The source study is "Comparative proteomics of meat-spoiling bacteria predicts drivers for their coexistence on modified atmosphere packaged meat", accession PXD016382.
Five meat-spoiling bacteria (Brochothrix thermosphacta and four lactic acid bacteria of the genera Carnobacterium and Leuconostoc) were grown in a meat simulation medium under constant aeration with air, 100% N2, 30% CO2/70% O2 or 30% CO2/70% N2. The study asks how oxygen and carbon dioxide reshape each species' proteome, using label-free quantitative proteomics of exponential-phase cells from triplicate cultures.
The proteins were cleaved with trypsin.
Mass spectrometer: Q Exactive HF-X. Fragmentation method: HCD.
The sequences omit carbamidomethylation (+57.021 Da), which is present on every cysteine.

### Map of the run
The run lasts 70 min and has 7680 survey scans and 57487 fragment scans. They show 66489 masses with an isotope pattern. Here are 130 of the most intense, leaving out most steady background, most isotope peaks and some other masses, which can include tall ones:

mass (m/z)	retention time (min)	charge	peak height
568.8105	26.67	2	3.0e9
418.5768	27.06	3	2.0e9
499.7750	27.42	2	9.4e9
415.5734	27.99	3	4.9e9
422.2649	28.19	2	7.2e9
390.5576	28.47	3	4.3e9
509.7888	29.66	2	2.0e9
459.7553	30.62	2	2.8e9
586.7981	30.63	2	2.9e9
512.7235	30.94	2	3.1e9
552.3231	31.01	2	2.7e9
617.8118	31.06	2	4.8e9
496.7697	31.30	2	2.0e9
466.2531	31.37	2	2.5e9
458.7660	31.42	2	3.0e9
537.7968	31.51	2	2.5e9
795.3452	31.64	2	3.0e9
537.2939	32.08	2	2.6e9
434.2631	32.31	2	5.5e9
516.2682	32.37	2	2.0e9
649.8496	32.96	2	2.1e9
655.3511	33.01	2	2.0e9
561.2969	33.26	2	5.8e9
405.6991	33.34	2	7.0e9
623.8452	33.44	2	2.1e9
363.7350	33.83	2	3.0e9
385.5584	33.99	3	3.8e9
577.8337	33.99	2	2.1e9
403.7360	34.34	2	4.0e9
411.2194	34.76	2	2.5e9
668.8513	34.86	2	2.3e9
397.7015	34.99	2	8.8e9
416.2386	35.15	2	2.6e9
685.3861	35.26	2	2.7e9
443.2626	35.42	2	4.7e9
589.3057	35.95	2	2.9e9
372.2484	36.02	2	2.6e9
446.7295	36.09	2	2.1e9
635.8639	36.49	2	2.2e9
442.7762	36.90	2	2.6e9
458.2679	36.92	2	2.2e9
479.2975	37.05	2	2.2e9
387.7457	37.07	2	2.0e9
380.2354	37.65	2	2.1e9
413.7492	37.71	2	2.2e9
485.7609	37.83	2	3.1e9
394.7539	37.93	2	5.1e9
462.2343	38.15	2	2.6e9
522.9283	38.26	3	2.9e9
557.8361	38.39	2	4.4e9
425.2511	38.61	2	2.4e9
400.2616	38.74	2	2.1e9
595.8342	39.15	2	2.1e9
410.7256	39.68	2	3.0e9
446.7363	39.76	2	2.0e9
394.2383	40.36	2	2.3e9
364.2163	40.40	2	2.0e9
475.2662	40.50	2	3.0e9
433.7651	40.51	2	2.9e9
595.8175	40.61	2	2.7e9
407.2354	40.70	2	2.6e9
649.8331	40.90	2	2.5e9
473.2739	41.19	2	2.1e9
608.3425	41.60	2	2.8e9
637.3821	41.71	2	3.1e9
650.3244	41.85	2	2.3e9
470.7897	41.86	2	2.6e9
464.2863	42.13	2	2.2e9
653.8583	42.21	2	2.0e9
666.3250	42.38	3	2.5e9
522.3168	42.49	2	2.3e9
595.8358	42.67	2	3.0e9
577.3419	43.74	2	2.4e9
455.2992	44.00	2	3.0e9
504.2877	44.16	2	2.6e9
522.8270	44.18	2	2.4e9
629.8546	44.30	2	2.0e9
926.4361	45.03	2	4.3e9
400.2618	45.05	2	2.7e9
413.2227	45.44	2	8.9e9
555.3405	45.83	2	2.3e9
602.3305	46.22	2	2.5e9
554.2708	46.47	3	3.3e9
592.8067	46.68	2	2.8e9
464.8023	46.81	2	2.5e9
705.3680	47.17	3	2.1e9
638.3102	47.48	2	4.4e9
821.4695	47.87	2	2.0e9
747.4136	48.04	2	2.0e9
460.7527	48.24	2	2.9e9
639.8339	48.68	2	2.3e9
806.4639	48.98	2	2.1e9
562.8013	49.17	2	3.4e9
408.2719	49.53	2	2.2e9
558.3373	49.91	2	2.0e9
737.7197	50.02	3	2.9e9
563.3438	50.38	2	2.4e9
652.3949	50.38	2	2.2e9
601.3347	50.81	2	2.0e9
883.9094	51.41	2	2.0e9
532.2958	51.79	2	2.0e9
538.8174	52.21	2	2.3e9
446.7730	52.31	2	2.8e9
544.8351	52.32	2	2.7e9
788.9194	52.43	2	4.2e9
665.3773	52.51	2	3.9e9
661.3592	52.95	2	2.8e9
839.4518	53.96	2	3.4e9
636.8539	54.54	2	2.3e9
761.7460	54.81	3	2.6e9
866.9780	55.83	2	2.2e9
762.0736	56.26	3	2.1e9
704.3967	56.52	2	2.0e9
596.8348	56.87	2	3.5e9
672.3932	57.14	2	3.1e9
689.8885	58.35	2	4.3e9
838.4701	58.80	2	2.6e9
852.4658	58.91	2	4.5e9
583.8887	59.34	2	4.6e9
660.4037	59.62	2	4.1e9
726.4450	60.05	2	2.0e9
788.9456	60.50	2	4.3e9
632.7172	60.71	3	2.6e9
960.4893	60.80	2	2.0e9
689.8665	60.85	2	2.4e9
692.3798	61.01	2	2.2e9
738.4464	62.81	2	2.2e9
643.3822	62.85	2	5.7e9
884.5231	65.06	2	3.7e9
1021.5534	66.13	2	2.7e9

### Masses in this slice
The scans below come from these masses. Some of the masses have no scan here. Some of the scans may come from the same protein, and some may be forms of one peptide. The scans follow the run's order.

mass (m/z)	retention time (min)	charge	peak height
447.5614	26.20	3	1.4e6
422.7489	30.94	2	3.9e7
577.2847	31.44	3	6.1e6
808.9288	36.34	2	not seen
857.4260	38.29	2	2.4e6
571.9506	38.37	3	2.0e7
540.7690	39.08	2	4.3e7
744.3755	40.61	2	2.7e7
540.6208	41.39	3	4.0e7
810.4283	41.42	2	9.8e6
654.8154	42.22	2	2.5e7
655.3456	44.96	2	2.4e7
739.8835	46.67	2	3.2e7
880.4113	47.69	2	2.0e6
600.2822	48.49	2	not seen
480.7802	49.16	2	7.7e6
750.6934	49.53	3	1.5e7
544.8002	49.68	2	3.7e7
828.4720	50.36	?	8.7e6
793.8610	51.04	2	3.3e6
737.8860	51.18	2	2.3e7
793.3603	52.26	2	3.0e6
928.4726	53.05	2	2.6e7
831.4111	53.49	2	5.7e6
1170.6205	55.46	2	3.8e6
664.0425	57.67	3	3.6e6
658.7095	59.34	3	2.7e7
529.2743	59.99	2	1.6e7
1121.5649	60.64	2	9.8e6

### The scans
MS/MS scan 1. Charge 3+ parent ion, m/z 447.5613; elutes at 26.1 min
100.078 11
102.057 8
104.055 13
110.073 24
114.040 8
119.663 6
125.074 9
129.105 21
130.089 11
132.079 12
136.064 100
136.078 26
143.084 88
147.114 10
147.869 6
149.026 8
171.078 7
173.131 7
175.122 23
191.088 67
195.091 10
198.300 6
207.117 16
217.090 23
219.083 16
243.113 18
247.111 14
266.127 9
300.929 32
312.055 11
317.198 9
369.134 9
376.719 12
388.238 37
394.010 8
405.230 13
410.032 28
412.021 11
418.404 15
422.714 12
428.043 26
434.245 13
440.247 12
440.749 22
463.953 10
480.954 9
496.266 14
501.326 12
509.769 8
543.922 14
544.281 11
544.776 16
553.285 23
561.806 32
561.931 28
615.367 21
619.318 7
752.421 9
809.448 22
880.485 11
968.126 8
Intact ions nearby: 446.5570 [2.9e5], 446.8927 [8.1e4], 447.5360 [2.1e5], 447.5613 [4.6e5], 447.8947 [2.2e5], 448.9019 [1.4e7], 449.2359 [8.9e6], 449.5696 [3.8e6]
First choice: SMNQAGHNIAAAR
Conf.: 0.99
From: Peptidase M16 (CNY62_03405, A0A1D2KBB4)
Peak annotations: 104.055 is imm M | 110.073 is imm H | 175.122 is y1 | 191.088 is a2 | 219.083 is b2 | 266.127 is int(AGH) | 317.198 is y3 | 376.719 is y7^2 | 388.238 is y4 | 405.230 is y8^2 | 440.749 is y9^2 | 496.266 is y10-17^2 | 501.326 is y5 | 553.285 is y11-17^2 | 561.806 is y11^2 | 615.367 is y6 | 752.421 is y7 | 809.448 is y8 | 880.485 is y9

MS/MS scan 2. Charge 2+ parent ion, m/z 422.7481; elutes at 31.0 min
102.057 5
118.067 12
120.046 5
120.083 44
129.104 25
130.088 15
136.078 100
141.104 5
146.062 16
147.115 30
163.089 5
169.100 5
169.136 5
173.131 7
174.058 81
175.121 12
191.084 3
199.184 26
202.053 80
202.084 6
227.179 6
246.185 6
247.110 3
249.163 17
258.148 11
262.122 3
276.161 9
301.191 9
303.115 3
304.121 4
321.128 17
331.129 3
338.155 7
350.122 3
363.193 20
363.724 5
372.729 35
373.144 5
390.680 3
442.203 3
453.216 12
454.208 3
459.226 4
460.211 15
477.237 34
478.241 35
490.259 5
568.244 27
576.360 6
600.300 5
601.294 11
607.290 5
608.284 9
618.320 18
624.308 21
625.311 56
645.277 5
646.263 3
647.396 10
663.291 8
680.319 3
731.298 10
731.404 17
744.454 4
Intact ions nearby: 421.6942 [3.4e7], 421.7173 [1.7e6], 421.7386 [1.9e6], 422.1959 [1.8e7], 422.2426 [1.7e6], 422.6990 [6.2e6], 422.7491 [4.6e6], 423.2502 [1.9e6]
First choice: ILQDEVK
Conf.: 0.90
From: Peptidase M16 (CNY62_03405, A0A1D2KBB4)
Peak annotations: 102.057 is imm E | 129.104 is y1-18 | 130.088 is y1-17 | 147.115 is y1 | 199.184 is a2 | 227.179 is b2 | 246.185 is y2 | 490.259 is y4 | 601.294 is y5-17 | 618.320 is y5 | 731.404 is y6

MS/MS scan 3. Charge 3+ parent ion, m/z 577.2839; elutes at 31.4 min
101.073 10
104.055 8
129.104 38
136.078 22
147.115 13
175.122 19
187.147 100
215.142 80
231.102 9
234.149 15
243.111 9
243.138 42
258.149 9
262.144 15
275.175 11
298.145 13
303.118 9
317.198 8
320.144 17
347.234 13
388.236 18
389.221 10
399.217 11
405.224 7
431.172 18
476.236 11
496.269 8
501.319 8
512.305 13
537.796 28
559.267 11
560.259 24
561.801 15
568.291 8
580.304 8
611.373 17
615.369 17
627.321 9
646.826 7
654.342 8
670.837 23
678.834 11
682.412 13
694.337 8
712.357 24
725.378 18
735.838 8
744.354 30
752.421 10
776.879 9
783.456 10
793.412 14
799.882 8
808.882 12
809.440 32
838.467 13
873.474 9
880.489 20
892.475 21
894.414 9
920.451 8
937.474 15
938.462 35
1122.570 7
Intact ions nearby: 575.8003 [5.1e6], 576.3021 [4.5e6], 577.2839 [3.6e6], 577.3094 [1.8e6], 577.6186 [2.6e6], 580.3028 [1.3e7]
Relative to scan 1, the neutral mass is about 389.17 Da heavier. The peaks in common include that scan's y4, y5, y6, y7, y8, y8^2, y9 and y11^2.
First choice: IEM[Oxidation]SMNQAGHNIAAAR
Conf.: 0.85
Runners-up: IEMSM[Oxidation]NQAGHNIAAAR (0.10)
From: Peptidase M16 (CNY62_03405, A0A1D2KBB4)
Peak annotations, assuming the first: 101.073 is imm Q | 104.055 is imm M | 175.122 is y1 | 215.142 is a2 | 243.138 is b2 | 317.198 is y3 | 388.236 is y4 | 405.224 is y8^2 | 496.269 is y10-17^2 | 501.319 is y5 | 561.801 is y11^2 | 615.369 is y6 | 627.321 is y12^2 | 670.837 is y13^2 | 712.357 is y14-64^2 | 735.838 is y14-17^2 | 744.354 is y14^2 | 752.421 is y7 | 776.879 is y15-64^2 | 799.882 is y15-18^2 | 808.882 is y15^2 | 809.440 is y8 | 880.489 is y9

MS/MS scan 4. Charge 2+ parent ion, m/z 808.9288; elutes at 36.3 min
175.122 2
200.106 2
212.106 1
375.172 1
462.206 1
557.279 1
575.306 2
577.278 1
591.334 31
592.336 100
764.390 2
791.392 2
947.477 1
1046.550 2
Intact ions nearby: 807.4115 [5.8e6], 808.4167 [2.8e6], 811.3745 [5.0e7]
First choice: AQQELVDDEEALKK with an M+1 precursor
Conf.: 0.60
From: Peptidase M16 (CNY62_03405, A0A1D2KBB4), if the peptide is right
Peak annotations: 200.106 is b2 | 764.390 is y13-17^2 | 947.477 is y8 | 1046.550 is y9

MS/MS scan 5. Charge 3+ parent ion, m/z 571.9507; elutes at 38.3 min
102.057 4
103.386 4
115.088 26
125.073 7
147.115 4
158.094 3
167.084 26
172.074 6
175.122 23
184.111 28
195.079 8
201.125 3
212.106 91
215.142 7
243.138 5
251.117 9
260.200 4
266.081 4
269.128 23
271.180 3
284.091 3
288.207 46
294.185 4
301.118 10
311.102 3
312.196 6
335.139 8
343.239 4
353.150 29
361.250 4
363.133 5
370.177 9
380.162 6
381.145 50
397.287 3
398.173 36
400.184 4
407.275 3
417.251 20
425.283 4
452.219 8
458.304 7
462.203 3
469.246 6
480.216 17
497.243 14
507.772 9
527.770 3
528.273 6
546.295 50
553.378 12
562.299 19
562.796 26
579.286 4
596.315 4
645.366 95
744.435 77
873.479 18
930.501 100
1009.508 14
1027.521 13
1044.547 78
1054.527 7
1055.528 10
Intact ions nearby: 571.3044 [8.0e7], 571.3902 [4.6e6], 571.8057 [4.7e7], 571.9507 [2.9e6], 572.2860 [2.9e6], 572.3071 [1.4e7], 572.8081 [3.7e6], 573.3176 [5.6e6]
First choice: IEMSMNQAGHNIAAAR
Conf.: 0.60
From: Peptidase M16 (CNY62_03405, A0A1D2KBB4), if the peptide is right
Peak annotations: 158.094 is y1-17 | 175.122 is y1 | 215.142 is a2 | 243.138 is b2

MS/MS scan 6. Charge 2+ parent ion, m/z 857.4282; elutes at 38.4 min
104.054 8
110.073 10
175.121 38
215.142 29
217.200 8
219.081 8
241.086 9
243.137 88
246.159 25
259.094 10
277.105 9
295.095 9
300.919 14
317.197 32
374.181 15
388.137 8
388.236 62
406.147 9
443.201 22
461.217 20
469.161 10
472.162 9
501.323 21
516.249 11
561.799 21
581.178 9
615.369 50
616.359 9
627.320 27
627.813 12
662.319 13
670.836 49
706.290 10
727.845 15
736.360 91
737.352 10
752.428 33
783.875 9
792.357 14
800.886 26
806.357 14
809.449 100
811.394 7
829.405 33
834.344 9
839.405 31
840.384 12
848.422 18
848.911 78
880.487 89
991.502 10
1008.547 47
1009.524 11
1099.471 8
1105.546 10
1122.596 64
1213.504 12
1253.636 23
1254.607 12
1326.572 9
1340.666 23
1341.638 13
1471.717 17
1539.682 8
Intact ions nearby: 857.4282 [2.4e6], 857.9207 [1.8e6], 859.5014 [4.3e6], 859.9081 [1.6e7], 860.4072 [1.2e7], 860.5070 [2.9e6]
Compared with scan 3, this peptide measures about 15.99 Da lighter. Recurring here: that scan's y5, y6, y7, y8, y9, y11^2, y12^2 and y13^2. Moved by the same mass, divided by the ion's charge: that scan's y14^2 to 736.360, y15^2 to 800.886.
First choice: IEMSMNQAGHNIAAAR
Conf.: 0.99
From: Peptidase M16 (CNY62_03405, A0A1D2KBB4)
Peak annotations: 104.054 is imm M | 110.073 is imm H | 175.121 is y1 | 215.142 is a2 | 219.081 is int(MS) | 243.137 is b2 | 246.159 is y2 | 317.197 is y3 | 374.181 is b3 | 388.236 is y4 | 443.201 is b4-18 | 461.217 is b4 | 501.323 is y5 | 561.799 is y11^2 | 615.369 is y6 | 627.320 is y12^2 | 662.319 is y13-17^2 | 670.836 is y13^2 | 706.290 is b6 | 727.845 is y14-17^2 | 736.360 is y14^2 | 752.428 is y7 | 792.357 is y15-17^2 | 800.886 is y15^2 | 809.449 is y8 | 848.422 is precursor-18^2 | 848.911 is precursor-17^2 | 880.487 is y9 | 1008.547 is y10 | 1099.471 is b10 | 1122.596 is y11 | 1253.636 is y12 | 1340.666 is y13 | 1471.717 is y14

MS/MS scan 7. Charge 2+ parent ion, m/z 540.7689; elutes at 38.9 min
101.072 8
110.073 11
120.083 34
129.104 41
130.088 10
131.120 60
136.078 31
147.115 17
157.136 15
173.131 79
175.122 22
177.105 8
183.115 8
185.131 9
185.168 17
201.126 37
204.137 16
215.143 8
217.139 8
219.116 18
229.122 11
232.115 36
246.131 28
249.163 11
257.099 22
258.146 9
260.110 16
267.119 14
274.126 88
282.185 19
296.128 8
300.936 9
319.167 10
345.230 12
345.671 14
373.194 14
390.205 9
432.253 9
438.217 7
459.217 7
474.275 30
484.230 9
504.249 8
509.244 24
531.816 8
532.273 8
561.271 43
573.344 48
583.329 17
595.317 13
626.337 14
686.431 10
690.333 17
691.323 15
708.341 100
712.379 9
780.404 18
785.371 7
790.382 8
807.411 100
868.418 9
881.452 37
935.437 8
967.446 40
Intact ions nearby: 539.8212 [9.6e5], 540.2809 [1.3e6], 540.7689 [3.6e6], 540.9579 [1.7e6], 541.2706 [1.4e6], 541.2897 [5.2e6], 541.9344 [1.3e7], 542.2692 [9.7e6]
First choice: ICVFGNNEK
Conf.: 0.99
From: Peptidase M16 (CNY62_03405, A0A1D2KBB4)
Peak annotations: 120.083 is imm F | 129.104 is y1-18 | 130.088 is y1-17 | 147.115 is y1 | 246.131 is a2 | 258.146 is y2-18 | 274.126 is b2 | 345.671 is y6-18^2 | 373.194 is b3 | 390.205 is y3 | 484.230 is y8^2 | 504.249 is y4 | 561.271 is y5 | 690.333 is y6-18 | 708.341 is y6 | 790.382 is y7-17 | 807.411 is y7 | 967.446 is y8

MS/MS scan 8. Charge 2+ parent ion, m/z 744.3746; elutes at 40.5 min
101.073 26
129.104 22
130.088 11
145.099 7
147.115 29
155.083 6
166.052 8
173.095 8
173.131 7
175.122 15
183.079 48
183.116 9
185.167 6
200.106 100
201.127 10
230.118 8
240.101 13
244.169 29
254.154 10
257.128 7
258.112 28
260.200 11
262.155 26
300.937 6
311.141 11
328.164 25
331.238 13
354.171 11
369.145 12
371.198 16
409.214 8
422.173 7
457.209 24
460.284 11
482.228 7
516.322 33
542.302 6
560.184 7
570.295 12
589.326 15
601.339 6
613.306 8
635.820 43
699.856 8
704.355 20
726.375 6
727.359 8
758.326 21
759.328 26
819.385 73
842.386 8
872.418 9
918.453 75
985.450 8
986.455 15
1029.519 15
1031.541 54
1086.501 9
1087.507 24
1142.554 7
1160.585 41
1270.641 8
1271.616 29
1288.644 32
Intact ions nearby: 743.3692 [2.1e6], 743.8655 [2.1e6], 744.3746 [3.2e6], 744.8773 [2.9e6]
First choice: AQQELVDDEEALK
Conf.: 0.99
From: Peptidase M16 (CNY62_03405, A0A1D2KBB4)
Peak annotations: 101.073 is imm Q | 129.104 is y1-18 | 130.088 is y1-17 | 147.115 is y1 | 183.079 is b2-17 | 200.106 is b2 | 230.118 is int(QE-28) | 240.101 is int(QE-18) | 257.128 is int(QQ) | 258.112 is int(QE) | 260.200 is y2 | 311.141 is b3-17 | 328.164 is b3 | 331.238 is y3 | 371.198 is int(QEL) | 457.209 is b4 | 460.284 is y4 | 542.302 is a5 | 570.295 is b5 | 589.326 is y5 | 635.820 is y11-18^2 | 699.856 is y12-18^2 | 704.355 is y6 | 819.385 is y7 | 918.453 is y8 | 1031.541 is y9 | 1160.585 is y10 | 1270.641 is y11-18 | 1271.616 is y11-17 | 1288.644 is y11

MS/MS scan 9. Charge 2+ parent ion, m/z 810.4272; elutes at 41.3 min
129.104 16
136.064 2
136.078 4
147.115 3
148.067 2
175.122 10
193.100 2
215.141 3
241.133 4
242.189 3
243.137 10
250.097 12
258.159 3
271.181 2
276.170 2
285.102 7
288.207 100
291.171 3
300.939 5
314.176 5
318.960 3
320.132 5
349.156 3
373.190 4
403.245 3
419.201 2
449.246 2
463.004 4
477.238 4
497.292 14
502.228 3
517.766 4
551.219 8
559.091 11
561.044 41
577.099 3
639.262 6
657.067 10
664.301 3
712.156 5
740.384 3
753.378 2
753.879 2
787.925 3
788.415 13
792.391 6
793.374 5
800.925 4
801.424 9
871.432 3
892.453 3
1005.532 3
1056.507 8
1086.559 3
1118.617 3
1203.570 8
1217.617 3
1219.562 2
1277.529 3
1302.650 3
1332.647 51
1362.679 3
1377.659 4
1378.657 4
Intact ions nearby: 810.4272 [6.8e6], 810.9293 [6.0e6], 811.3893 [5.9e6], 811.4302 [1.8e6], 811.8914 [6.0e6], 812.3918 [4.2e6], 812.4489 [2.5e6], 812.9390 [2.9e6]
First choice: TRDEILSTTAEDIR
Conf.: 0.99
From: Peptidase M16 (CNY62_03405, A0A1D2KBB4)
Peak annotations: 175.122 is y1 | 215.141 is int(EI-28) | 241.133 is b2-17 | 243.137 is int(EI) | 258.159 is b2 | 271.181 is y2-17 | 288.207 is y2 | 373.190 is b3 | 502.228 is b4 | 801.424 is precursor-18^2 | 892.453 is y8 | 1005.532 is y9 | 1118.617 is y10 | 1217.617 is b11 | 1332.647 is b12 | 1362.679 is y12
Probably co-isolated: TAM[Oxidation]VFGQMNEPPGAR, 2+, precursor 811.39. Ions: 320.132 is b3 | 419.201 is b4 | 497.292 is y5 | 740.384 is y7 | 1056.507 is y10 | 1203.570 is y11 | 1302.650 is y12

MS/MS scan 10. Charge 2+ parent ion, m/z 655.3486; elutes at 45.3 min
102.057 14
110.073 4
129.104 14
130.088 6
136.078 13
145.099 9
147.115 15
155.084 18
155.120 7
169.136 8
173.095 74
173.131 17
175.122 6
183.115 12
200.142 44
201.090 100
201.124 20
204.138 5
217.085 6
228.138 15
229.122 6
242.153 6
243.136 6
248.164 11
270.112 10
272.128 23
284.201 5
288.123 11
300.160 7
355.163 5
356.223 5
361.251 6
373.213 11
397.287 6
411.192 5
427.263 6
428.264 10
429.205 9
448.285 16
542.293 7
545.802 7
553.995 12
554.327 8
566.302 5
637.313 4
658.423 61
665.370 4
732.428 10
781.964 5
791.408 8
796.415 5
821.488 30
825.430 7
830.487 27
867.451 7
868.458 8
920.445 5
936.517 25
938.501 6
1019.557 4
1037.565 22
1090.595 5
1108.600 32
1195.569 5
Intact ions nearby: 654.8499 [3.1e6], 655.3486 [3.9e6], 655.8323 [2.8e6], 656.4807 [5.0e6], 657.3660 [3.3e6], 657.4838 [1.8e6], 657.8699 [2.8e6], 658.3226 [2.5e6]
First choice: AEATDYPLSLTK with an M+1 precursor
Conf.: 0.99
From: Peptidase M16 (CNY62_03405, A0A1D2KBB4)
Peak annotations: 102.057 is imm E | 129.104 is y1-18 | 130.088 is y1-17 | 136.078 is imm Y | 147.115 is y1 | 173.095 is a2 | 201.090 is b2 | 217.085 is int(TD) | 248.164 is y2 | 270.112 is int(ATD-18) | 272.128 is b3 | 288.123 is int(ATD) | 355.163 is b4-18 | 361.251 is y3 | 448.285 is y4 | 545.802 is y10-18^2 | 658.423 is y6 | 821.488 is y7 | 936.517 is y8 | 1019.557 is y9-18 | 1037.565 is y9 | 1090.595 is y10-18 | 1108.600 is y10

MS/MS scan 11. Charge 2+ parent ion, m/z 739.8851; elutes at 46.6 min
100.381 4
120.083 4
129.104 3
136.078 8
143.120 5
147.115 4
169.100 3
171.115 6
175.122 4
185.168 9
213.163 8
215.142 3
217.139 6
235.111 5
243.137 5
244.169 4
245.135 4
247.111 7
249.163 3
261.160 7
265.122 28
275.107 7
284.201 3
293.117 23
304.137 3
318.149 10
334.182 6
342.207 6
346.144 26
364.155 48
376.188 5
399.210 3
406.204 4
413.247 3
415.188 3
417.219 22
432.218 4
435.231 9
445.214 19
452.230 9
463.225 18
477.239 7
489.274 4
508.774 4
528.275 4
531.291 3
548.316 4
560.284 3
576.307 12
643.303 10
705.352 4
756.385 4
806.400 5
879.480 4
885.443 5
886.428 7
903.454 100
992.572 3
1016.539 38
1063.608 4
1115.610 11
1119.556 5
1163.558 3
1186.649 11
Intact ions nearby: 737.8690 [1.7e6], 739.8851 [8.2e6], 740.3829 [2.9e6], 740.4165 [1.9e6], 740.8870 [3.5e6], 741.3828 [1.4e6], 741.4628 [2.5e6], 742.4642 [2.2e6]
First choice: EYAVLPTESLDNK
Conf.: 0.99
From: Peptidase M16 (CNY62_03405, A0A1D2KBB4)
Peak annotations: 129.104 is y1-18 | 136.078 is imm Y | 143.120 is int(AV-28) | 147.115 is y1 | 171.115 is int(AV) | 185.168 is int(VL-28) | 213.163 is int(VL) | 235.111 is int(YA) | 261.160 is y2 | 265.122 is a2 | 275.107 is b2-18 | 284.201 is int(AVL) | 293.117 is b2 | 334.182 is int(YAV) | 346.144 is b3-18 | 364.155 is b3 | 376.188 is y3 | 415.188 is int(PTES) | 435.231 is a4 | 445.214 is b4-18 | 452.230 is y8^2 | 463.225 is b4 | 489.274 is y4 | 508.774 is y9^2 | 528.275 is int(PTESL) | 548.316 is a5 | 576.307 is b5 | 643.303 is int(PTESLD) | 705.352 is y6 | 806.400 is y7 | 885.443 is b8-18 | 886.428 is y8-17 | 903.454 is b8 | 1016.539 is y9 | 1115.610 is y10 | 1186.649 is y11

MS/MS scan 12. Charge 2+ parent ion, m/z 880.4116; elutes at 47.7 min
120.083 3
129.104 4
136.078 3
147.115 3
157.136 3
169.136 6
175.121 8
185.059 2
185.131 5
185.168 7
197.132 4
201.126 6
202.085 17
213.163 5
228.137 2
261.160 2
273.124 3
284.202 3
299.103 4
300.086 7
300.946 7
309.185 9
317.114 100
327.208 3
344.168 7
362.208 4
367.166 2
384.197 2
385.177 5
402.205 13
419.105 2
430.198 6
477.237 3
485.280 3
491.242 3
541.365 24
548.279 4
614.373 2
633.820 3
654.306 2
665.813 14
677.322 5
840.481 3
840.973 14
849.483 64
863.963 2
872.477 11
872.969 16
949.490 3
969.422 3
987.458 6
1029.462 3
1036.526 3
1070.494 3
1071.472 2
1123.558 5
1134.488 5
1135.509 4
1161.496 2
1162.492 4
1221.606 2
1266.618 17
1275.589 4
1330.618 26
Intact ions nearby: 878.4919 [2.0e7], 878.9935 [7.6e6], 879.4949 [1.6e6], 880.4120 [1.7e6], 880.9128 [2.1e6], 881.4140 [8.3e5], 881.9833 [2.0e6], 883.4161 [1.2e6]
First choice: SNDIPVM[Oxidation]FYEADTNK
Conf.: 0.99
From: Peptidase M16 (CNY62_03405, A0A1D2KBB4)
Peak annotations: 120.083 is imm F | 129.104 is y1-18 | 136.078 is imm Y | 147.115 is y1 | 169.136 is int(PV-28) | 185.059 is b2-17 | 197.132 is int(PV) | 202.085 is b2 | 261.160 is y2 | 299.103 is b3-18 | 300.086 is b3-17 | 317.114 is b3 | 344.168 is int(PVM[Oxidation]) | 362.208 is y3 | 402.205 is a4 | 430.198 is b4 | 477.237 is y4 | 491.242 is int(PVM[Oxidation]F) | 548.279 is y5 | 654.306 is int(PVM[Oxidation]FY) | 665.813 is y11^2 | 677.322 is y6 | 987.458 is y8 | 1070.494 is y9-64 | 1134.488 is y9 | 1266.618 is y11-64 | 1330.618 is y11

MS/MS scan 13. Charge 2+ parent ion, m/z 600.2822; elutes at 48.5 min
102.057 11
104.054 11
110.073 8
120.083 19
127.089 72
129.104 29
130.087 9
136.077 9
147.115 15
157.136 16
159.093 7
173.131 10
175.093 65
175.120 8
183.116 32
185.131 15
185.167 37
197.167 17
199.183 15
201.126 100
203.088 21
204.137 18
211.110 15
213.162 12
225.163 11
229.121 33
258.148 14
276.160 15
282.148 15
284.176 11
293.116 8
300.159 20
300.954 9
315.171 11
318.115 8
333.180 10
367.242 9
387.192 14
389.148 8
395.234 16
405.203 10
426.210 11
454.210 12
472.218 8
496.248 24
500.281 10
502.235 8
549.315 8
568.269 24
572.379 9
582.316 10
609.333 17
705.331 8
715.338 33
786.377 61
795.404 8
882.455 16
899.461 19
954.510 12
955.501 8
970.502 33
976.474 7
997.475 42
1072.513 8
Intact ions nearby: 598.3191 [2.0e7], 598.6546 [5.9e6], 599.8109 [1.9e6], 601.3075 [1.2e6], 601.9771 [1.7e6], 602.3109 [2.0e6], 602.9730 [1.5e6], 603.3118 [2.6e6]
First choice: AMDSWLYEGK
Conf.: 0.99
From: Peptidase M16 (CNY62_03405, A0A1D2KBB4)
Peak annotations: 102.057 is imm E | 104.054 is imm M | 129.104 is y1-18 | 130.087 is y1-17 | 136.077 is imm Y | 147.115 is y1 | 159.093 is imm W | 175.093 is a2 | 203.088 is b2 | 204.137 is y2 | 315.171 is y3-18 | 318.115 is b3 | 333.180 is y3 | 389.148 is int(DSW) | 496.248 is y4 | 502.235 is int(DSWL) | 609.333 is y5 | 882.455 is y7 | 997.475 is y8

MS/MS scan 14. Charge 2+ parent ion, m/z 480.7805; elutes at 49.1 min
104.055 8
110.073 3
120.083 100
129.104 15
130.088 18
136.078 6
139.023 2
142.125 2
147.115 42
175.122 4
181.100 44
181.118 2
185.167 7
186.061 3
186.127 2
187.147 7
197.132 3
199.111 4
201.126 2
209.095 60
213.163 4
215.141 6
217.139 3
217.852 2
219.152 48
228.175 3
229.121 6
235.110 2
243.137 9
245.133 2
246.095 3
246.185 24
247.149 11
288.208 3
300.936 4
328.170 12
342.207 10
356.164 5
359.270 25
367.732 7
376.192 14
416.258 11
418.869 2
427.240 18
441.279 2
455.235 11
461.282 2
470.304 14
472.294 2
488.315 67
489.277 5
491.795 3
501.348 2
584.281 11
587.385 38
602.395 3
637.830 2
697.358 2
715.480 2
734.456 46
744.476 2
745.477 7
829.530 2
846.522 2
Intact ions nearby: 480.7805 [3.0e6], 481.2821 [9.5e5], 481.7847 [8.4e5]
First choice: EPFVELVK
Conf.: 0.99
From: Peptidase M16 (CNY62_03405, A0A1D2KBB4)
Peak annotations: 120.083 is imm F | 129.104 is y1-18 | 130.088 is y1-17 | 147.115 is y1 | 185.167 is int(LV-28) | 199.111 is a2 | 201.126 is int(VE-28) | 209.095 is b2-18 | 213.163 is int(LV) | 215.141 is int(EL-28) | 217.139 is int(PF-28) | 219.152 is int(FV-28) | 228.175 is y2-18 | 229.121 is int(VE) | 243.137 is int(EL) | 245.133 is int(PF) | 246.185 is y2 | 247.149 is int(FV) | 342.207 is int(VEL) | 356.164 is b3-18 | 359.270 is y3 | 367.732 is y6^2 | 376.192 is int(FVE) | 416.258 is y7^2 | 441.279 is int(VELV) | 455.235 is b4-18 | 470.304 is y4-18 | 488.315 is y4 | 489.277 is int(FVEL) | 584.281 is b5-18 | 587.385 is y5 | 734.456 is y6

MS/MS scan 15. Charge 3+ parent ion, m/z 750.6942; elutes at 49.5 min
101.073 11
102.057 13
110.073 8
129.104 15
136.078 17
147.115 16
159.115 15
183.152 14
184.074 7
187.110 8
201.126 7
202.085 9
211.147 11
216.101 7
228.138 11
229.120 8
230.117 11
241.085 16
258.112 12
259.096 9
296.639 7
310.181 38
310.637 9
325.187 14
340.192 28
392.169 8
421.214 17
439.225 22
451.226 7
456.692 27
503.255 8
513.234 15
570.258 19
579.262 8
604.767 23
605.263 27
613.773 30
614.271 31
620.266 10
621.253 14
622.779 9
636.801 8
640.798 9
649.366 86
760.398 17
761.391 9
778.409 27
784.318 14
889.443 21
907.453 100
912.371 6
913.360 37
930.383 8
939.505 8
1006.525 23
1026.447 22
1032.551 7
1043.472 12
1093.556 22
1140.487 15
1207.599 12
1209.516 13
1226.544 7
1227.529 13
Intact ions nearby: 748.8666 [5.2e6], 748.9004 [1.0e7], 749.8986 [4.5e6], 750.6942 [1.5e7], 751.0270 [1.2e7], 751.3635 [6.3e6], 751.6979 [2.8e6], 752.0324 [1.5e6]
First choice: QEGWHYELNSVEEPIEYK
Conf.: 0.99
From: Peptidase M16 (CNY62_03405, A0A1D2KBB4)
Peak annotations: 101.073 is a1 | 102.057 is imm E | 110.073 is imm H | 129.104 is y1-18 | 136.078 is imm Y | 147.115 is y1 | 159.115 is int(SV-28) | 183.152 is int(PI-28) | 184.074 is int(NS-18) | 187.110 is int(SV) | 201.126 is int(VE-28) | 202.085 is int(NS) | 211.147 is int(PI) | 228.138 is int(LN) | 229.120 is int(VE) | 230.117 is a2 | 241.085 is b2-17 | 258.112 is b2 | 259.096 is int(EE) | 310.181 is y2 | 310.637 is b5-18^2 | 325.187 is y5^2 | 340.192 is int(EPI) | 392.169 is b6-18^2 | 421.214 is y3-18 | 439.225 is y3 | 456.692 is b7-18^2 | 503.255 is int(PIEY) | 513.234 is b8-18^2 | 570.258 is b9-18^2 | 579.262 is b9^2 | 613.773 is b10-18^2 | 614.271 is b10-17^2 | 620.266 is b5-18 | 621.253 is b5-17 | 622.779 is b10^2 | 649.366 is y5 | 760.398 is y6-18 | 778.409 is y6 | 784.318 is b6-17 | 889.443 is y7-18 | 907.453 is y7 | 912.371 is b7-18 | 913.360 is b7-17 | 930.383 is b7 | 1006.525 is y8 | 1026.447 is b8-17 | 1043.472 is b8 | 1093.556 is y9 | 1140.487 is b9-17 | 1207.599 is y10 | 1226.544 is b10-18 | 1227.529 is b10-17

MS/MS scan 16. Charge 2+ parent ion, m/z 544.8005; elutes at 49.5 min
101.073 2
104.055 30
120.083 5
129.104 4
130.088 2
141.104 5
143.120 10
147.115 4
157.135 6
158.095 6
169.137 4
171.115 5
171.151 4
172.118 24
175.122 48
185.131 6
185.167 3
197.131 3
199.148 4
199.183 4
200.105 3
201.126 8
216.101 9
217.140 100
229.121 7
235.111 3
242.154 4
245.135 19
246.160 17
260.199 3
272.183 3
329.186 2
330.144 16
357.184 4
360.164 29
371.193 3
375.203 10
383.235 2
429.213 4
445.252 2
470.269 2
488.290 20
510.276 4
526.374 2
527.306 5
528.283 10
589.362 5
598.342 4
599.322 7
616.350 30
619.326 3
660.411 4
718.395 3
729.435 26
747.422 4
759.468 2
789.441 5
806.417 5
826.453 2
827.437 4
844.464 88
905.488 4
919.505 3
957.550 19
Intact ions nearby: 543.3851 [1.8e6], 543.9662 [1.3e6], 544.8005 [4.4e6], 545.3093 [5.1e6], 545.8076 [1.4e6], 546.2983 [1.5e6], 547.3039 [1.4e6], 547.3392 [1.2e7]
First choice: MLDLQLEAR
Conf.: 0.99
From: Peptidase M16 (CNY62_03405, A0A1D2KBB4)
Peak annotations: 101.073 is imm Q | 104.055 is imm M | 158.095 is y1-17 | 175.122 is y1 | 201.126 is int(LD-28) | 217.140 is a2 | 229.121 is int(LD) | 242.154 is int(LQ) | 245.135 is b2 | 246.160 is y2 | 357.184 is int(DLQ) | 360.164 is b3 | 375.203 is y3 | 470.269 is y8-18^2 | 488.290 is y4 | 598.342 is y5-18 | 599.322 is y5-17 | 616.350 is y5 | 729.435 is y6 | 826.453 is y7-18 | 827.437 is y7-17 | 844.464 is y7 | 957.550 is y8

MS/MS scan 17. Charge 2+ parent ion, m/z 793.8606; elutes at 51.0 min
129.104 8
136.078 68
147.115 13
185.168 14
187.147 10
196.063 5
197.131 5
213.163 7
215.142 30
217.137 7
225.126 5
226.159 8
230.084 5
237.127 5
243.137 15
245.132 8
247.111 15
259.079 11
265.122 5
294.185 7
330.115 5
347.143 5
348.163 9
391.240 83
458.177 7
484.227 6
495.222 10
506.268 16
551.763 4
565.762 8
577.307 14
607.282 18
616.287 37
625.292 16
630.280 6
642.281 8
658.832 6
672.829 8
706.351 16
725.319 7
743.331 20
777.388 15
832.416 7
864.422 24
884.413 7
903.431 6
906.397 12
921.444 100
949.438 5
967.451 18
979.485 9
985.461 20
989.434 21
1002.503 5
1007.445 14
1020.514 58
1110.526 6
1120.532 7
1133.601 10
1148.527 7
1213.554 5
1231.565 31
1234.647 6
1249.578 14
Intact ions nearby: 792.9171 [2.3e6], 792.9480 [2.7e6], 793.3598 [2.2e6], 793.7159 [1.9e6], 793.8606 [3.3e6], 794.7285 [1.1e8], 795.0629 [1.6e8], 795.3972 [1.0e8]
First choice: EM[Oxidation]AQMFADALEDAK with an M+1 precursor
Conf.: 0.50
From: Peptidase M16 (CNY62_03405, A0A1D2KBB4), if the peptide is right
Peak annotations: 147.115 is y1 | 259.079 is b2-18 | 330.115 is b3-18 | 458.177 is b4-18 | 832.416 is y8 | 979.485 is y9 | 1110.526 is y10

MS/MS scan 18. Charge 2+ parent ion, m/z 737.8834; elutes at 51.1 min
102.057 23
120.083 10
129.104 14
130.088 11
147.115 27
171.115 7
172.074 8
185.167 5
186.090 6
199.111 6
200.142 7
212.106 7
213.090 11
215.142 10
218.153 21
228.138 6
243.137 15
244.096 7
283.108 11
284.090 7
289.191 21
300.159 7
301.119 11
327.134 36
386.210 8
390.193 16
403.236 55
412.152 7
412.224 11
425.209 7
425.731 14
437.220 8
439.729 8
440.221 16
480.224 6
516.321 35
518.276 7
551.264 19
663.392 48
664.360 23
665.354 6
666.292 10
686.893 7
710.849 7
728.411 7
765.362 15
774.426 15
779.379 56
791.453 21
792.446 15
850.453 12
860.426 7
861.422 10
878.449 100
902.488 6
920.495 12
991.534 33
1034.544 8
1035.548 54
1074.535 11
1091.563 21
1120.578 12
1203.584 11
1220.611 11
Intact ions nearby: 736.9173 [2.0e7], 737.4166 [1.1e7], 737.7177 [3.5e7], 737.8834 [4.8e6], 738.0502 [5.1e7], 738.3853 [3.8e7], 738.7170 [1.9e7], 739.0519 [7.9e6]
First choice: DPNLPETLAVYDK
Conf.: 0.90
From: Peptidase M16 (CNY62_03405, A0A1D2KBB4)
Peak annotations: 102.057 is imm E | 129.104 is y1-18 | 130.088 is y1-17 | 147.115 is y1 | 213.090 is b2 | 327.134 is b3 | 412.224 is a4 | 425.209 is y3 | 440.221 is b4 | 518.276 is y9^2 | 1035.548 is y9
Probably co-isolated: LGEHNIDVLEGNEQFINAAK, 3+, precursor 737.72. Ions: 171.115 is b2 | 218.153 is y2 | 289.191 is y3 | 300.159 is b3 | 403.236 is y4 | 437.220 is b4 | 516.321 is y5 | 551.264 is b5 | 663.392 is y6 | 779.379 is b7 | 791.453 is y7 | 878.449 is b8 | 920.495 is y8 | 991.534 is b9 | 1034.544 is y9 | 1091.563 is y10 | 1120.578 is b10 | 1220.611 is y11

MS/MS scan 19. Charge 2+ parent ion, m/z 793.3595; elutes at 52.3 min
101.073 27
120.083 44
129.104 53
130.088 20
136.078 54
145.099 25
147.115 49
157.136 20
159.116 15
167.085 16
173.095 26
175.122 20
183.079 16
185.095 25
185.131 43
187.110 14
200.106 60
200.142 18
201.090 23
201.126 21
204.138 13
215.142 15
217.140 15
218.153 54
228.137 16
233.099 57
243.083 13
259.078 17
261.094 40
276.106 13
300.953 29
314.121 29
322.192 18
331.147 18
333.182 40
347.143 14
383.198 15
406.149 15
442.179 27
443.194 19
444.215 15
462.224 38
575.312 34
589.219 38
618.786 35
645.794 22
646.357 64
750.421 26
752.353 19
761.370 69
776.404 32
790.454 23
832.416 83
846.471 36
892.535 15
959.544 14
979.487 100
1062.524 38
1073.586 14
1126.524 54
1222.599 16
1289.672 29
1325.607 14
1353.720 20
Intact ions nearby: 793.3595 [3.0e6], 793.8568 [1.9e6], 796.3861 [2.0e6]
First choice: EMAQM[Oxidation]FADALEDAK
Conf.: 0.99
From: Peptidase M16 (CNY62_03405, A0A1D2KBB4)
Peak annotations: 101.073 is imm Q | 120.083 is imm F | 129.104 is y1-18 | 130.088 is y1-17 | 147.115 is y1 | 157.136 is int(AL-28) | 185.131 is int(AL) | 200.106 is int(AQ) | 200.142 is y2-18 | 201.126 is y2-17 | 218.153 is y2 | 233.099 is a2 | 243.083 is b2-18 | 261.094 is b2 | 276.106 is int(QM[Oxidation]) | 314.121 is b3-18 | 331.147 is int(MAQ) | 333.182 is y3 | 347.143 is int(AQM[Oxidation]) | 442.179 is b4-18 | 444.215 is y4-18 | 462.224 is y4 | 575.312 is y5 | 589.219 is b5-18 | 618.786 is y11-18^2 | 761.370 is y7 | 832.416 is y8 | 979.487 is y9 | 1062.524 is y10-64 | 1126.524 is y10

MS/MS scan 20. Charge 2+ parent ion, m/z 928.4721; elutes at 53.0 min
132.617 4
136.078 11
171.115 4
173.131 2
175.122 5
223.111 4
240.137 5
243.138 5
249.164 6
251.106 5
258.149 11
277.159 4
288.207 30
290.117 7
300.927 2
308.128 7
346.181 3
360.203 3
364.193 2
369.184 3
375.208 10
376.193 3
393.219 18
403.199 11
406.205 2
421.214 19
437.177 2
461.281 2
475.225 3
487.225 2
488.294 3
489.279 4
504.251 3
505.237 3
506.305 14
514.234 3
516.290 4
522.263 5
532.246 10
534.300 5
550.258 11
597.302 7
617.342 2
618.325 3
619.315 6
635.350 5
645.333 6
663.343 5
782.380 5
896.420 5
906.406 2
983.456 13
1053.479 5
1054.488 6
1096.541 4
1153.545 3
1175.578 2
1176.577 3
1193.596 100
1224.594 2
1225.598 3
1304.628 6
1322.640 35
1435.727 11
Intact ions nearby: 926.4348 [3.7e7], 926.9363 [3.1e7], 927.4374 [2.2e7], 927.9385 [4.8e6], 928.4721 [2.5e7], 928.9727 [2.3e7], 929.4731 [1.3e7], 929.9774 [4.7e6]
First choice: LGSYIEPLSNYSEDIR
Conf.: 0.99
From: Peptidase M16 (CNY62_03405, A0A1D2KBB4)
Peak annotations: 136.078 is imm Y | 171.115 is b2 | 175.122 is y1 | 223.111 is int(SY-28) | 240.137 is b3-18 | 243.138 is int(IE) | 249.164 is int(YI-28) | 251.106 is int(SY) | 258.149 is b3 | 277.159 is int(YI) | 288.207 is y2 | 290.117 is int(GSY-18) | 308.128 is int(GSY) | 346.181 is int(SYI-18) | 364.193 is int(SYI) | 393.219 is a4 | 403.199 is b4-18 | 406.205 is int(YIE) | 421.214 is b4 | 506.305 is a5 | 516.290 is b5-18 | 534.300 is b5 | 597.302 is y10^2 | 619.315 is y5 | 635.350 is a6 | 645.333 is b6-18 | 663.343 is b6 | 782.380 is y6 | 896.420 is y7 | 983.456 is y8 | 1096.541 is y9 | 1175.578 is y10-18 | 1176.577 is y10-17 | 1193.596 is y10 | 1304.628 is y11-18 | 1322.640 is y11 | 1435.727 is y12

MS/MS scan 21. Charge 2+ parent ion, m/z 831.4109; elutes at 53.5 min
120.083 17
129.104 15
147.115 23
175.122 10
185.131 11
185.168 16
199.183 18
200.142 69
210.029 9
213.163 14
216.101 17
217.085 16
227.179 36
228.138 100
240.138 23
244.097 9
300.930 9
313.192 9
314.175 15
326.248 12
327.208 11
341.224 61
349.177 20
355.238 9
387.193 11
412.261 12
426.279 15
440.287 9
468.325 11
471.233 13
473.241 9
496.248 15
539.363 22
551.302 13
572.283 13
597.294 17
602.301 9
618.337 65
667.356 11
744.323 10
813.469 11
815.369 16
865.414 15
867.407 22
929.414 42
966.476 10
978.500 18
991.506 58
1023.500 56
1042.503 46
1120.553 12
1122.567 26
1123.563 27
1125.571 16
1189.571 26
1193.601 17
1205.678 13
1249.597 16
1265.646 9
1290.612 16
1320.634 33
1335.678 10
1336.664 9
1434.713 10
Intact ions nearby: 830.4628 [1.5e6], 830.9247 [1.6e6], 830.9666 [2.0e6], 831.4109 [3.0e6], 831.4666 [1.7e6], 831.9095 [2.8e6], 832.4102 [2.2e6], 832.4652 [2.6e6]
First choice: GSLNTFLNAM[Oxidation]TFSDK
Conf.: 0.99
From: Peptidase M16 (CNY62_03405, A0A1D2KBB4)
Peak annotations: 120.083 is imm F | 129.104 is y1-18 | 147.115 is y1 | 240.138 is b3-18 | 349.177 is y3 | 473.241 is b5 | 496.248 is y4 | 597.294 is y5 | 602.301 is b6-18 | 815.369 is y7 | 865.414 is y8-64 | 929.414 is y8 | 978.500 is y9-64 | 1042.503 is y9 | 1125.571 is y10-64 | 1189.571 is y10 | 1290.612 is y11 | 1336.664 is b13-64
Probably co-isolated: LLVAAAVGVSNDTFQR, 2+, precursor 830.96. Ions: 175.122 is y1 | 227.179 is b2 | 326.248 is b3 | 468.325 is b5 | 539.363 is b6 | 551.302 is y4 | 867.407 is y7 | 966.476 is y8 | 1023.500 is y9 | 1122.567 is y10 | 1193.601 is y11 | 1335.678 is y13

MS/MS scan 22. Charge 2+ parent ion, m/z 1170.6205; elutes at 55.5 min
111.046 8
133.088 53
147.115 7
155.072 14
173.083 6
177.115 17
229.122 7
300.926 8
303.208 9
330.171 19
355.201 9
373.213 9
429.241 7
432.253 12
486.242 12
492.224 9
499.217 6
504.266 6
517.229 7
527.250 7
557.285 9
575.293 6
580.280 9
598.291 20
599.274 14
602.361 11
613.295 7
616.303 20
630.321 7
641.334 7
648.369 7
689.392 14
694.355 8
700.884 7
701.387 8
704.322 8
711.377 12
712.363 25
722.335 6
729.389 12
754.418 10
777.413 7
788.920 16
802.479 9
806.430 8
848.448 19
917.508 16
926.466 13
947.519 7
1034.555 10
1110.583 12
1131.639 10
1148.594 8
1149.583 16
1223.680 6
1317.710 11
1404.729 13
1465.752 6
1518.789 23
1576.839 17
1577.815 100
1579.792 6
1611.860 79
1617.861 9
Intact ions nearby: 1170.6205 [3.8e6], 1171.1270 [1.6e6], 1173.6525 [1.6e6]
First choice: VENTTAIPYQLALGDLHEEVK
Conf.: 0.99
From: Peptidase M16 (CNY62_03405, A0A1D2KBB4)
Peak annotations: 147.115 is y1 | 229.122 is b2 | 527.250 is b5-18 | 598.291 is b6-18 | 599.274 is b6-17 | 616.303 is b6 | 641.334 is y5 | 701.387 is a7 | 711.377 is b7-18 | 712.363 is b7-17 | 729.389 is b7 | 754.418 is y6 | 806.430 is y14^2 | 926.466 is y8 | 1110.583 is y10 | 1223.680 is y11 | 1611.860 is y14

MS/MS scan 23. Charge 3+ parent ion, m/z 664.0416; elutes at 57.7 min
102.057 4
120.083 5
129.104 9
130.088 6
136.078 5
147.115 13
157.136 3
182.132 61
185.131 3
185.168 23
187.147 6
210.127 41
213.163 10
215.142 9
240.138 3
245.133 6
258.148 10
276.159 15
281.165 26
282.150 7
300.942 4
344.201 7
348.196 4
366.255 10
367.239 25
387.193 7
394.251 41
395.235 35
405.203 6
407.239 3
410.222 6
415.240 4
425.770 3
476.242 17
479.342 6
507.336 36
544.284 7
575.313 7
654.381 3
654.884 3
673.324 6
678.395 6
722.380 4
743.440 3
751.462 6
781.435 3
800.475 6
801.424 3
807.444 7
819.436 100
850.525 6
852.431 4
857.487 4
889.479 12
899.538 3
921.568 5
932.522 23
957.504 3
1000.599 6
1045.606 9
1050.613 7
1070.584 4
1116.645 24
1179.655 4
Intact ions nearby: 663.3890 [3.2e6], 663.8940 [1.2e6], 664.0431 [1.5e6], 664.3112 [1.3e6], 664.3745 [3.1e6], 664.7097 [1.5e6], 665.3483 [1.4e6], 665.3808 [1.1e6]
First choice: LVSEGIDKDLIESAIM[Oxidation]LK
Conf.: 0.90
From: Peptidase M16 (CNY62_03405, A0A1D2KBB4)
Peak annotations: 102.057 is imm E | 129.104 is y1-18 | 130.088 is y1-17 | 147.115 is y1 | 185.168 is a2 | 213.163 is b2 | 407.239 is y3 | 678.395 is y6 | 743.440 is y7-64 | 781.435 is y14^2 | 807.444 is y7 | 889.479 is y16^2 | 957.504 is b9 | 1070.584 is b10

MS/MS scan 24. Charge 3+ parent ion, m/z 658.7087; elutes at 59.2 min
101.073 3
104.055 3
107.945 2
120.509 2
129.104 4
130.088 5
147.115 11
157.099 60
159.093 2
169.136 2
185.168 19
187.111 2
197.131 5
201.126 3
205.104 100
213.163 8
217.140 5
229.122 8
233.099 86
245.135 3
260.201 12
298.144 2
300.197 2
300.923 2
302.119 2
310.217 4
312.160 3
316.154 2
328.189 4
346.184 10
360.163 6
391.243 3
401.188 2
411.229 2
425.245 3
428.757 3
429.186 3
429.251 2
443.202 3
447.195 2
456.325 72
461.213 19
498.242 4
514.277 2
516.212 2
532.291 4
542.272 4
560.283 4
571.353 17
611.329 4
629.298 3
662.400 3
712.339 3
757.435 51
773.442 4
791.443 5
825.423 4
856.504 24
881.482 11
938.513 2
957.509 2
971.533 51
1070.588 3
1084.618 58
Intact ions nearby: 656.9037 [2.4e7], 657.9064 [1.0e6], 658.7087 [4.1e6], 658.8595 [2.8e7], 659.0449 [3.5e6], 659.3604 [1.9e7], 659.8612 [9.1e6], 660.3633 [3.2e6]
Compared with scan 23, the neutral mass is about 16.00 Da lighter. The peaks in common include scan 23's b2, b9, b10 and y1. Shifted by that mass, divided by the ion's charge: that scan's y3 to 391.243, y6 to 662.400, y7 to 791.443, y14^2 to 773.442, y16^2 to 881.482.
First choice: LVSEGIDKDLIESAIMLK
Conf.: 0.90
From: Peptidase M16 (CNY62_03405, A0A1D2KBB4)
Peak annotations: 104.055 is imm M | 129.104 is y1-18 | 130.088 is y1-17 | 147.115 is y1 | 185.168 is a2 | 213.163 is b2 | 260.201 is y2 | 300.197 is b3 | 391.243 is y3 | 411.229 is b4-18 | 662.400 is y6 | 773.442 is y14^2 | 791.443 is y7 | 881.482 is y16^2 | 957.509 is b9 | 1070.588 is b10

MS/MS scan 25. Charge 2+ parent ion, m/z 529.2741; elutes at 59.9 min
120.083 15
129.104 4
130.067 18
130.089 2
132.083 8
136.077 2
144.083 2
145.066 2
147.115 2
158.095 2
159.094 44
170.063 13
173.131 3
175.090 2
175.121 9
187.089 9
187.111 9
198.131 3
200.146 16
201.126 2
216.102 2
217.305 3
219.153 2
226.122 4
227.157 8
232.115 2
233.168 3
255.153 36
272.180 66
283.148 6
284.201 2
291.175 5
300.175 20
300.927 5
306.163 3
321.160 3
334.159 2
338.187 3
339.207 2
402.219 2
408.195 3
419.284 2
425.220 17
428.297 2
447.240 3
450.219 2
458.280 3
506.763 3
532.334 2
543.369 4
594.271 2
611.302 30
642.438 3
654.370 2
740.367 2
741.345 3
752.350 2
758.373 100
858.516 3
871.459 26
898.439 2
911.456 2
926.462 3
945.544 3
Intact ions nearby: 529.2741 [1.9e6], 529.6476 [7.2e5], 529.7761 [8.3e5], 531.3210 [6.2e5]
First choice: WLFWSYR
Conf.: 0.99
From: Peptidase M16 (CNY62_03405, A0A1D2KBB4)
Peak annotations: 120.083 is imm F | 136.077 is imm Y | 158.095 is y1-17 | 159.094 is imm W | 175.121 is y1 | 272.180 is a2 | 300.175 is b2 | 306.163 is int(FW-28) | 321.160 is y2-17 | 334.159 is int(FW) | 338.187 is y2 | 408.195 is y3-17 | 425.220 is y3 | 594.271 is y4-17 | 611.302 is y4 | 740.367 is y5-18 | 741.345 is y5-17 | 758.373 is y5 | 871.459 is y6

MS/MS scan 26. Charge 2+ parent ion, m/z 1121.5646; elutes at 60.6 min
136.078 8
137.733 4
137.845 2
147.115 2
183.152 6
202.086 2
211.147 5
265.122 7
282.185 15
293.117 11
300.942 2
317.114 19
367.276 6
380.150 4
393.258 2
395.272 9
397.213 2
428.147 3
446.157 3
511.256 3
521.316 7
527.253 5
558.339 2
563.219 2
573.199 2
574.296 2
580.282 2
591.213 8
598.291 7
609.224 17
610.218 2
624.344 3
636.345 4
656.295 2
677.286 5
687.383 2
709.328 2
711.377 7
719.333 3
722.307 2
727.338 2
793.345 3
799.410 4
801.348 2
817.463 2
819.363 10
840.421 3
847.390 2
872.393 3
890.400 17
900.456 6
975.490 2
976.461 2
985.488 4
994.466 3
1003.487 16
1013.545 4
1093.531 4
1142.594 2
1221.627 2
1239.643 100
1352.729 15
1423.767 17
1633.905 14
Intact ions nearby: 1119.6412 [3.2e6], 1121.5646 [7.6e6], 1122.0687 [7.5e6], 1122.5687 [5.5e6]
First choice: YESGGDPIAIPELTYDQFVK
Conf.: 0.99
From: Peptidase M16 (CNY62_03405, A0A1D2KBB4)
Peak annotations: 136.078 is imm Y | 147.115 is y1 | 183.152 is int(PI-28) | 202.086 is int(SGG) | 211.147 is int(PI) | 265.122 is a2 | 282.185 is int(PIA) | 293.117 is b2 | 317.114 is int(SGGD) | 380.150 is b3 | 393.258 is y3 | 395.272 is int(PIAI) | 397.213 is int(DPIA) | 521.316 is y4 | 591.213 is b6-18 | 609.224 is b6 | 636.345 is y5 | 719.333 is int(PELTYD) | 799.410 is y6 | 801.348 is b8-18 | 817.463 is y14^2 | 819.363 is b8 | 872.393 is b9-18 | 890.400 is b9 | 900.456 is y7 | 975.490 is a10 | 1003.487 is b10 | 1013.545 is y8 | 1142.594 is y9 | 1221.627 is y10-18 | 1239.643 is y10 | 1352.729 is y11 | 1423.767 is y12 | 1633.905 is y14

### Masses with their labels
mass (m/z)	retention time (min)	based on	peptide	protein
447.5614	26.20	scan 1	SMNQAGHNIAAAR	Peptidase M16 (A0A1D2KBB4)
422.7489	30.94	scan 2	ILQDEVK	Peptidase M16 (A0A1D2KBB4)
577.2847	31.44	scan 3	IEM[Oxidation]SMNQAGHNIAAAR (site uncertain)	Peptidase M16 (A0A1D2KBB4)
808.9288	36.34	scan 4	AQQELVDDEEALKK with an M+1 precursor (uncertain)	Peptidase M16 (A0A1D2KBB4), if the peptide is right
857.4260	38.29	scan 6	IEMSMNQAGHNIAAAR	Peptidase M16 (A0A1D2KBB4)
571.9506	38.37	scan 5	IEMSMNQAGHNIAAAR (uncertain)	Peptidase M16 (A0A1D2KBB4), if the peptide is right
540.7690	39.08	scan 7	ICVFGNNEK	Peptidase M16 (A0A1D2KBB4)
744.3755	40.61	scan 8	AQQELVDDEEALK	Peptidase M16 (A0A1D2KBB4)
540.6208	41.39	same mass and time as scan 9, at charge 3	TRDEILSTTAEDIR	Peptidase M16 (A0A1D2KBB4)
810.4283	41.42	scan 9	TRDEILSTTAEDIR	Peptidase M16 (A0A1D2KBB4)
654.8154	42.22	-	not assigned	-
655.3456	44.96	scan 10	AEATDYPLSLTK with an M+1 precursor	Peptidase M16 (A0A1D2KBB4)
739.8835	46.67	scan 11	EYAVLPTESLDNK	Peptidase M16 (A0A1D2KBB4)
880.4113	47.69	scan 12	SNDIPVM[Oxidation]FYEADTNK	Peptidase M16 (A0A1D2KBB4)
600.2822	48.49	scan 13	AMDSWLYEGK	Peptidase M16 (A0A1D2KBB4)
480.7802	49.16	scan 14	EPFVELVK	Peptidase M16 (A0A1D2KBB4)
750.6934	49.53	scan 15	QEGWHYELNSVEEPIEYK	Peptidase M16 (A0A1D2KBB4)
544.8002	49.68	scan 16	MLDLQLEAR	Peptidase M16 (A0A1D2KBB4)
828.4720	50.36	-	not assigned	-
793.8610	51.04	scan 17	EM[Oxidation]AQMFADALEDAK with an M+1 precursor (uncertain)	Peptidase M16 (A0A1D2KBB4), if the peptide is right
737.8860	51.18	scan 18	DPNLPETLAVYDK	Peptidase M16 (A0A1D2KBB4)
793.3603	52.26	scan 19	EMAQM[Oxidation]FADALEDAK	Peptidase M16 (A0A1D2KBB4)
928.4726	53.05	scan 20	LGSYIEPLSNYSEDIR	Peptidase M16 (A0A1D2KBB4)
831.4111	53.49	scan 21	GSLNTFLNAM[Oxidation]TFSDK	Peptidase M16 (A0A1D2KBB4)
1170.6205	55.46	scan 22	VENTTAIPYQLALGDLHEEVK	Peptidase M16 (A0A1D2KBB4)
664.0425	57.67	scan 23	LVSEGIDKDLIESAIM[Oxidation]LK	Peptidase M16 (A0A1D2KBB4)
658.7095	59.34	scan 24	LVSEGIDKDLIESAIMLK	Peptidase M16 (A0A1D2KBB4)
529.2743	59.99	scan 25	WLFWSYR	Peptidase M16 (A0A1D2KBB4)
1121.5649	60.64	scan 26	YESGGDPIAIPELTYDQFVK	Peptidase M16 (A0A1D2KBB4)

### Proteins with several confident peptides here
- Scans 1, 2, 3, 6, 7, 8, 9, 10, 11, 12, 13, 14, 15, 16, 18, 19, 20, 21, 22, 23, 24, 25 and 26: 21 peptides of Peptidase M16 (CNY62_03405, A0A1D2KBB4). These scans cover residues 1-9, 85-107, 145-162, 196-215, 254-287, 375-392, 414-423, 507-519, 531-557, 635-641, 673-704, 850-869 and 924-960 of its 974 residues. Scans 4, 5 and 17 may belong here too.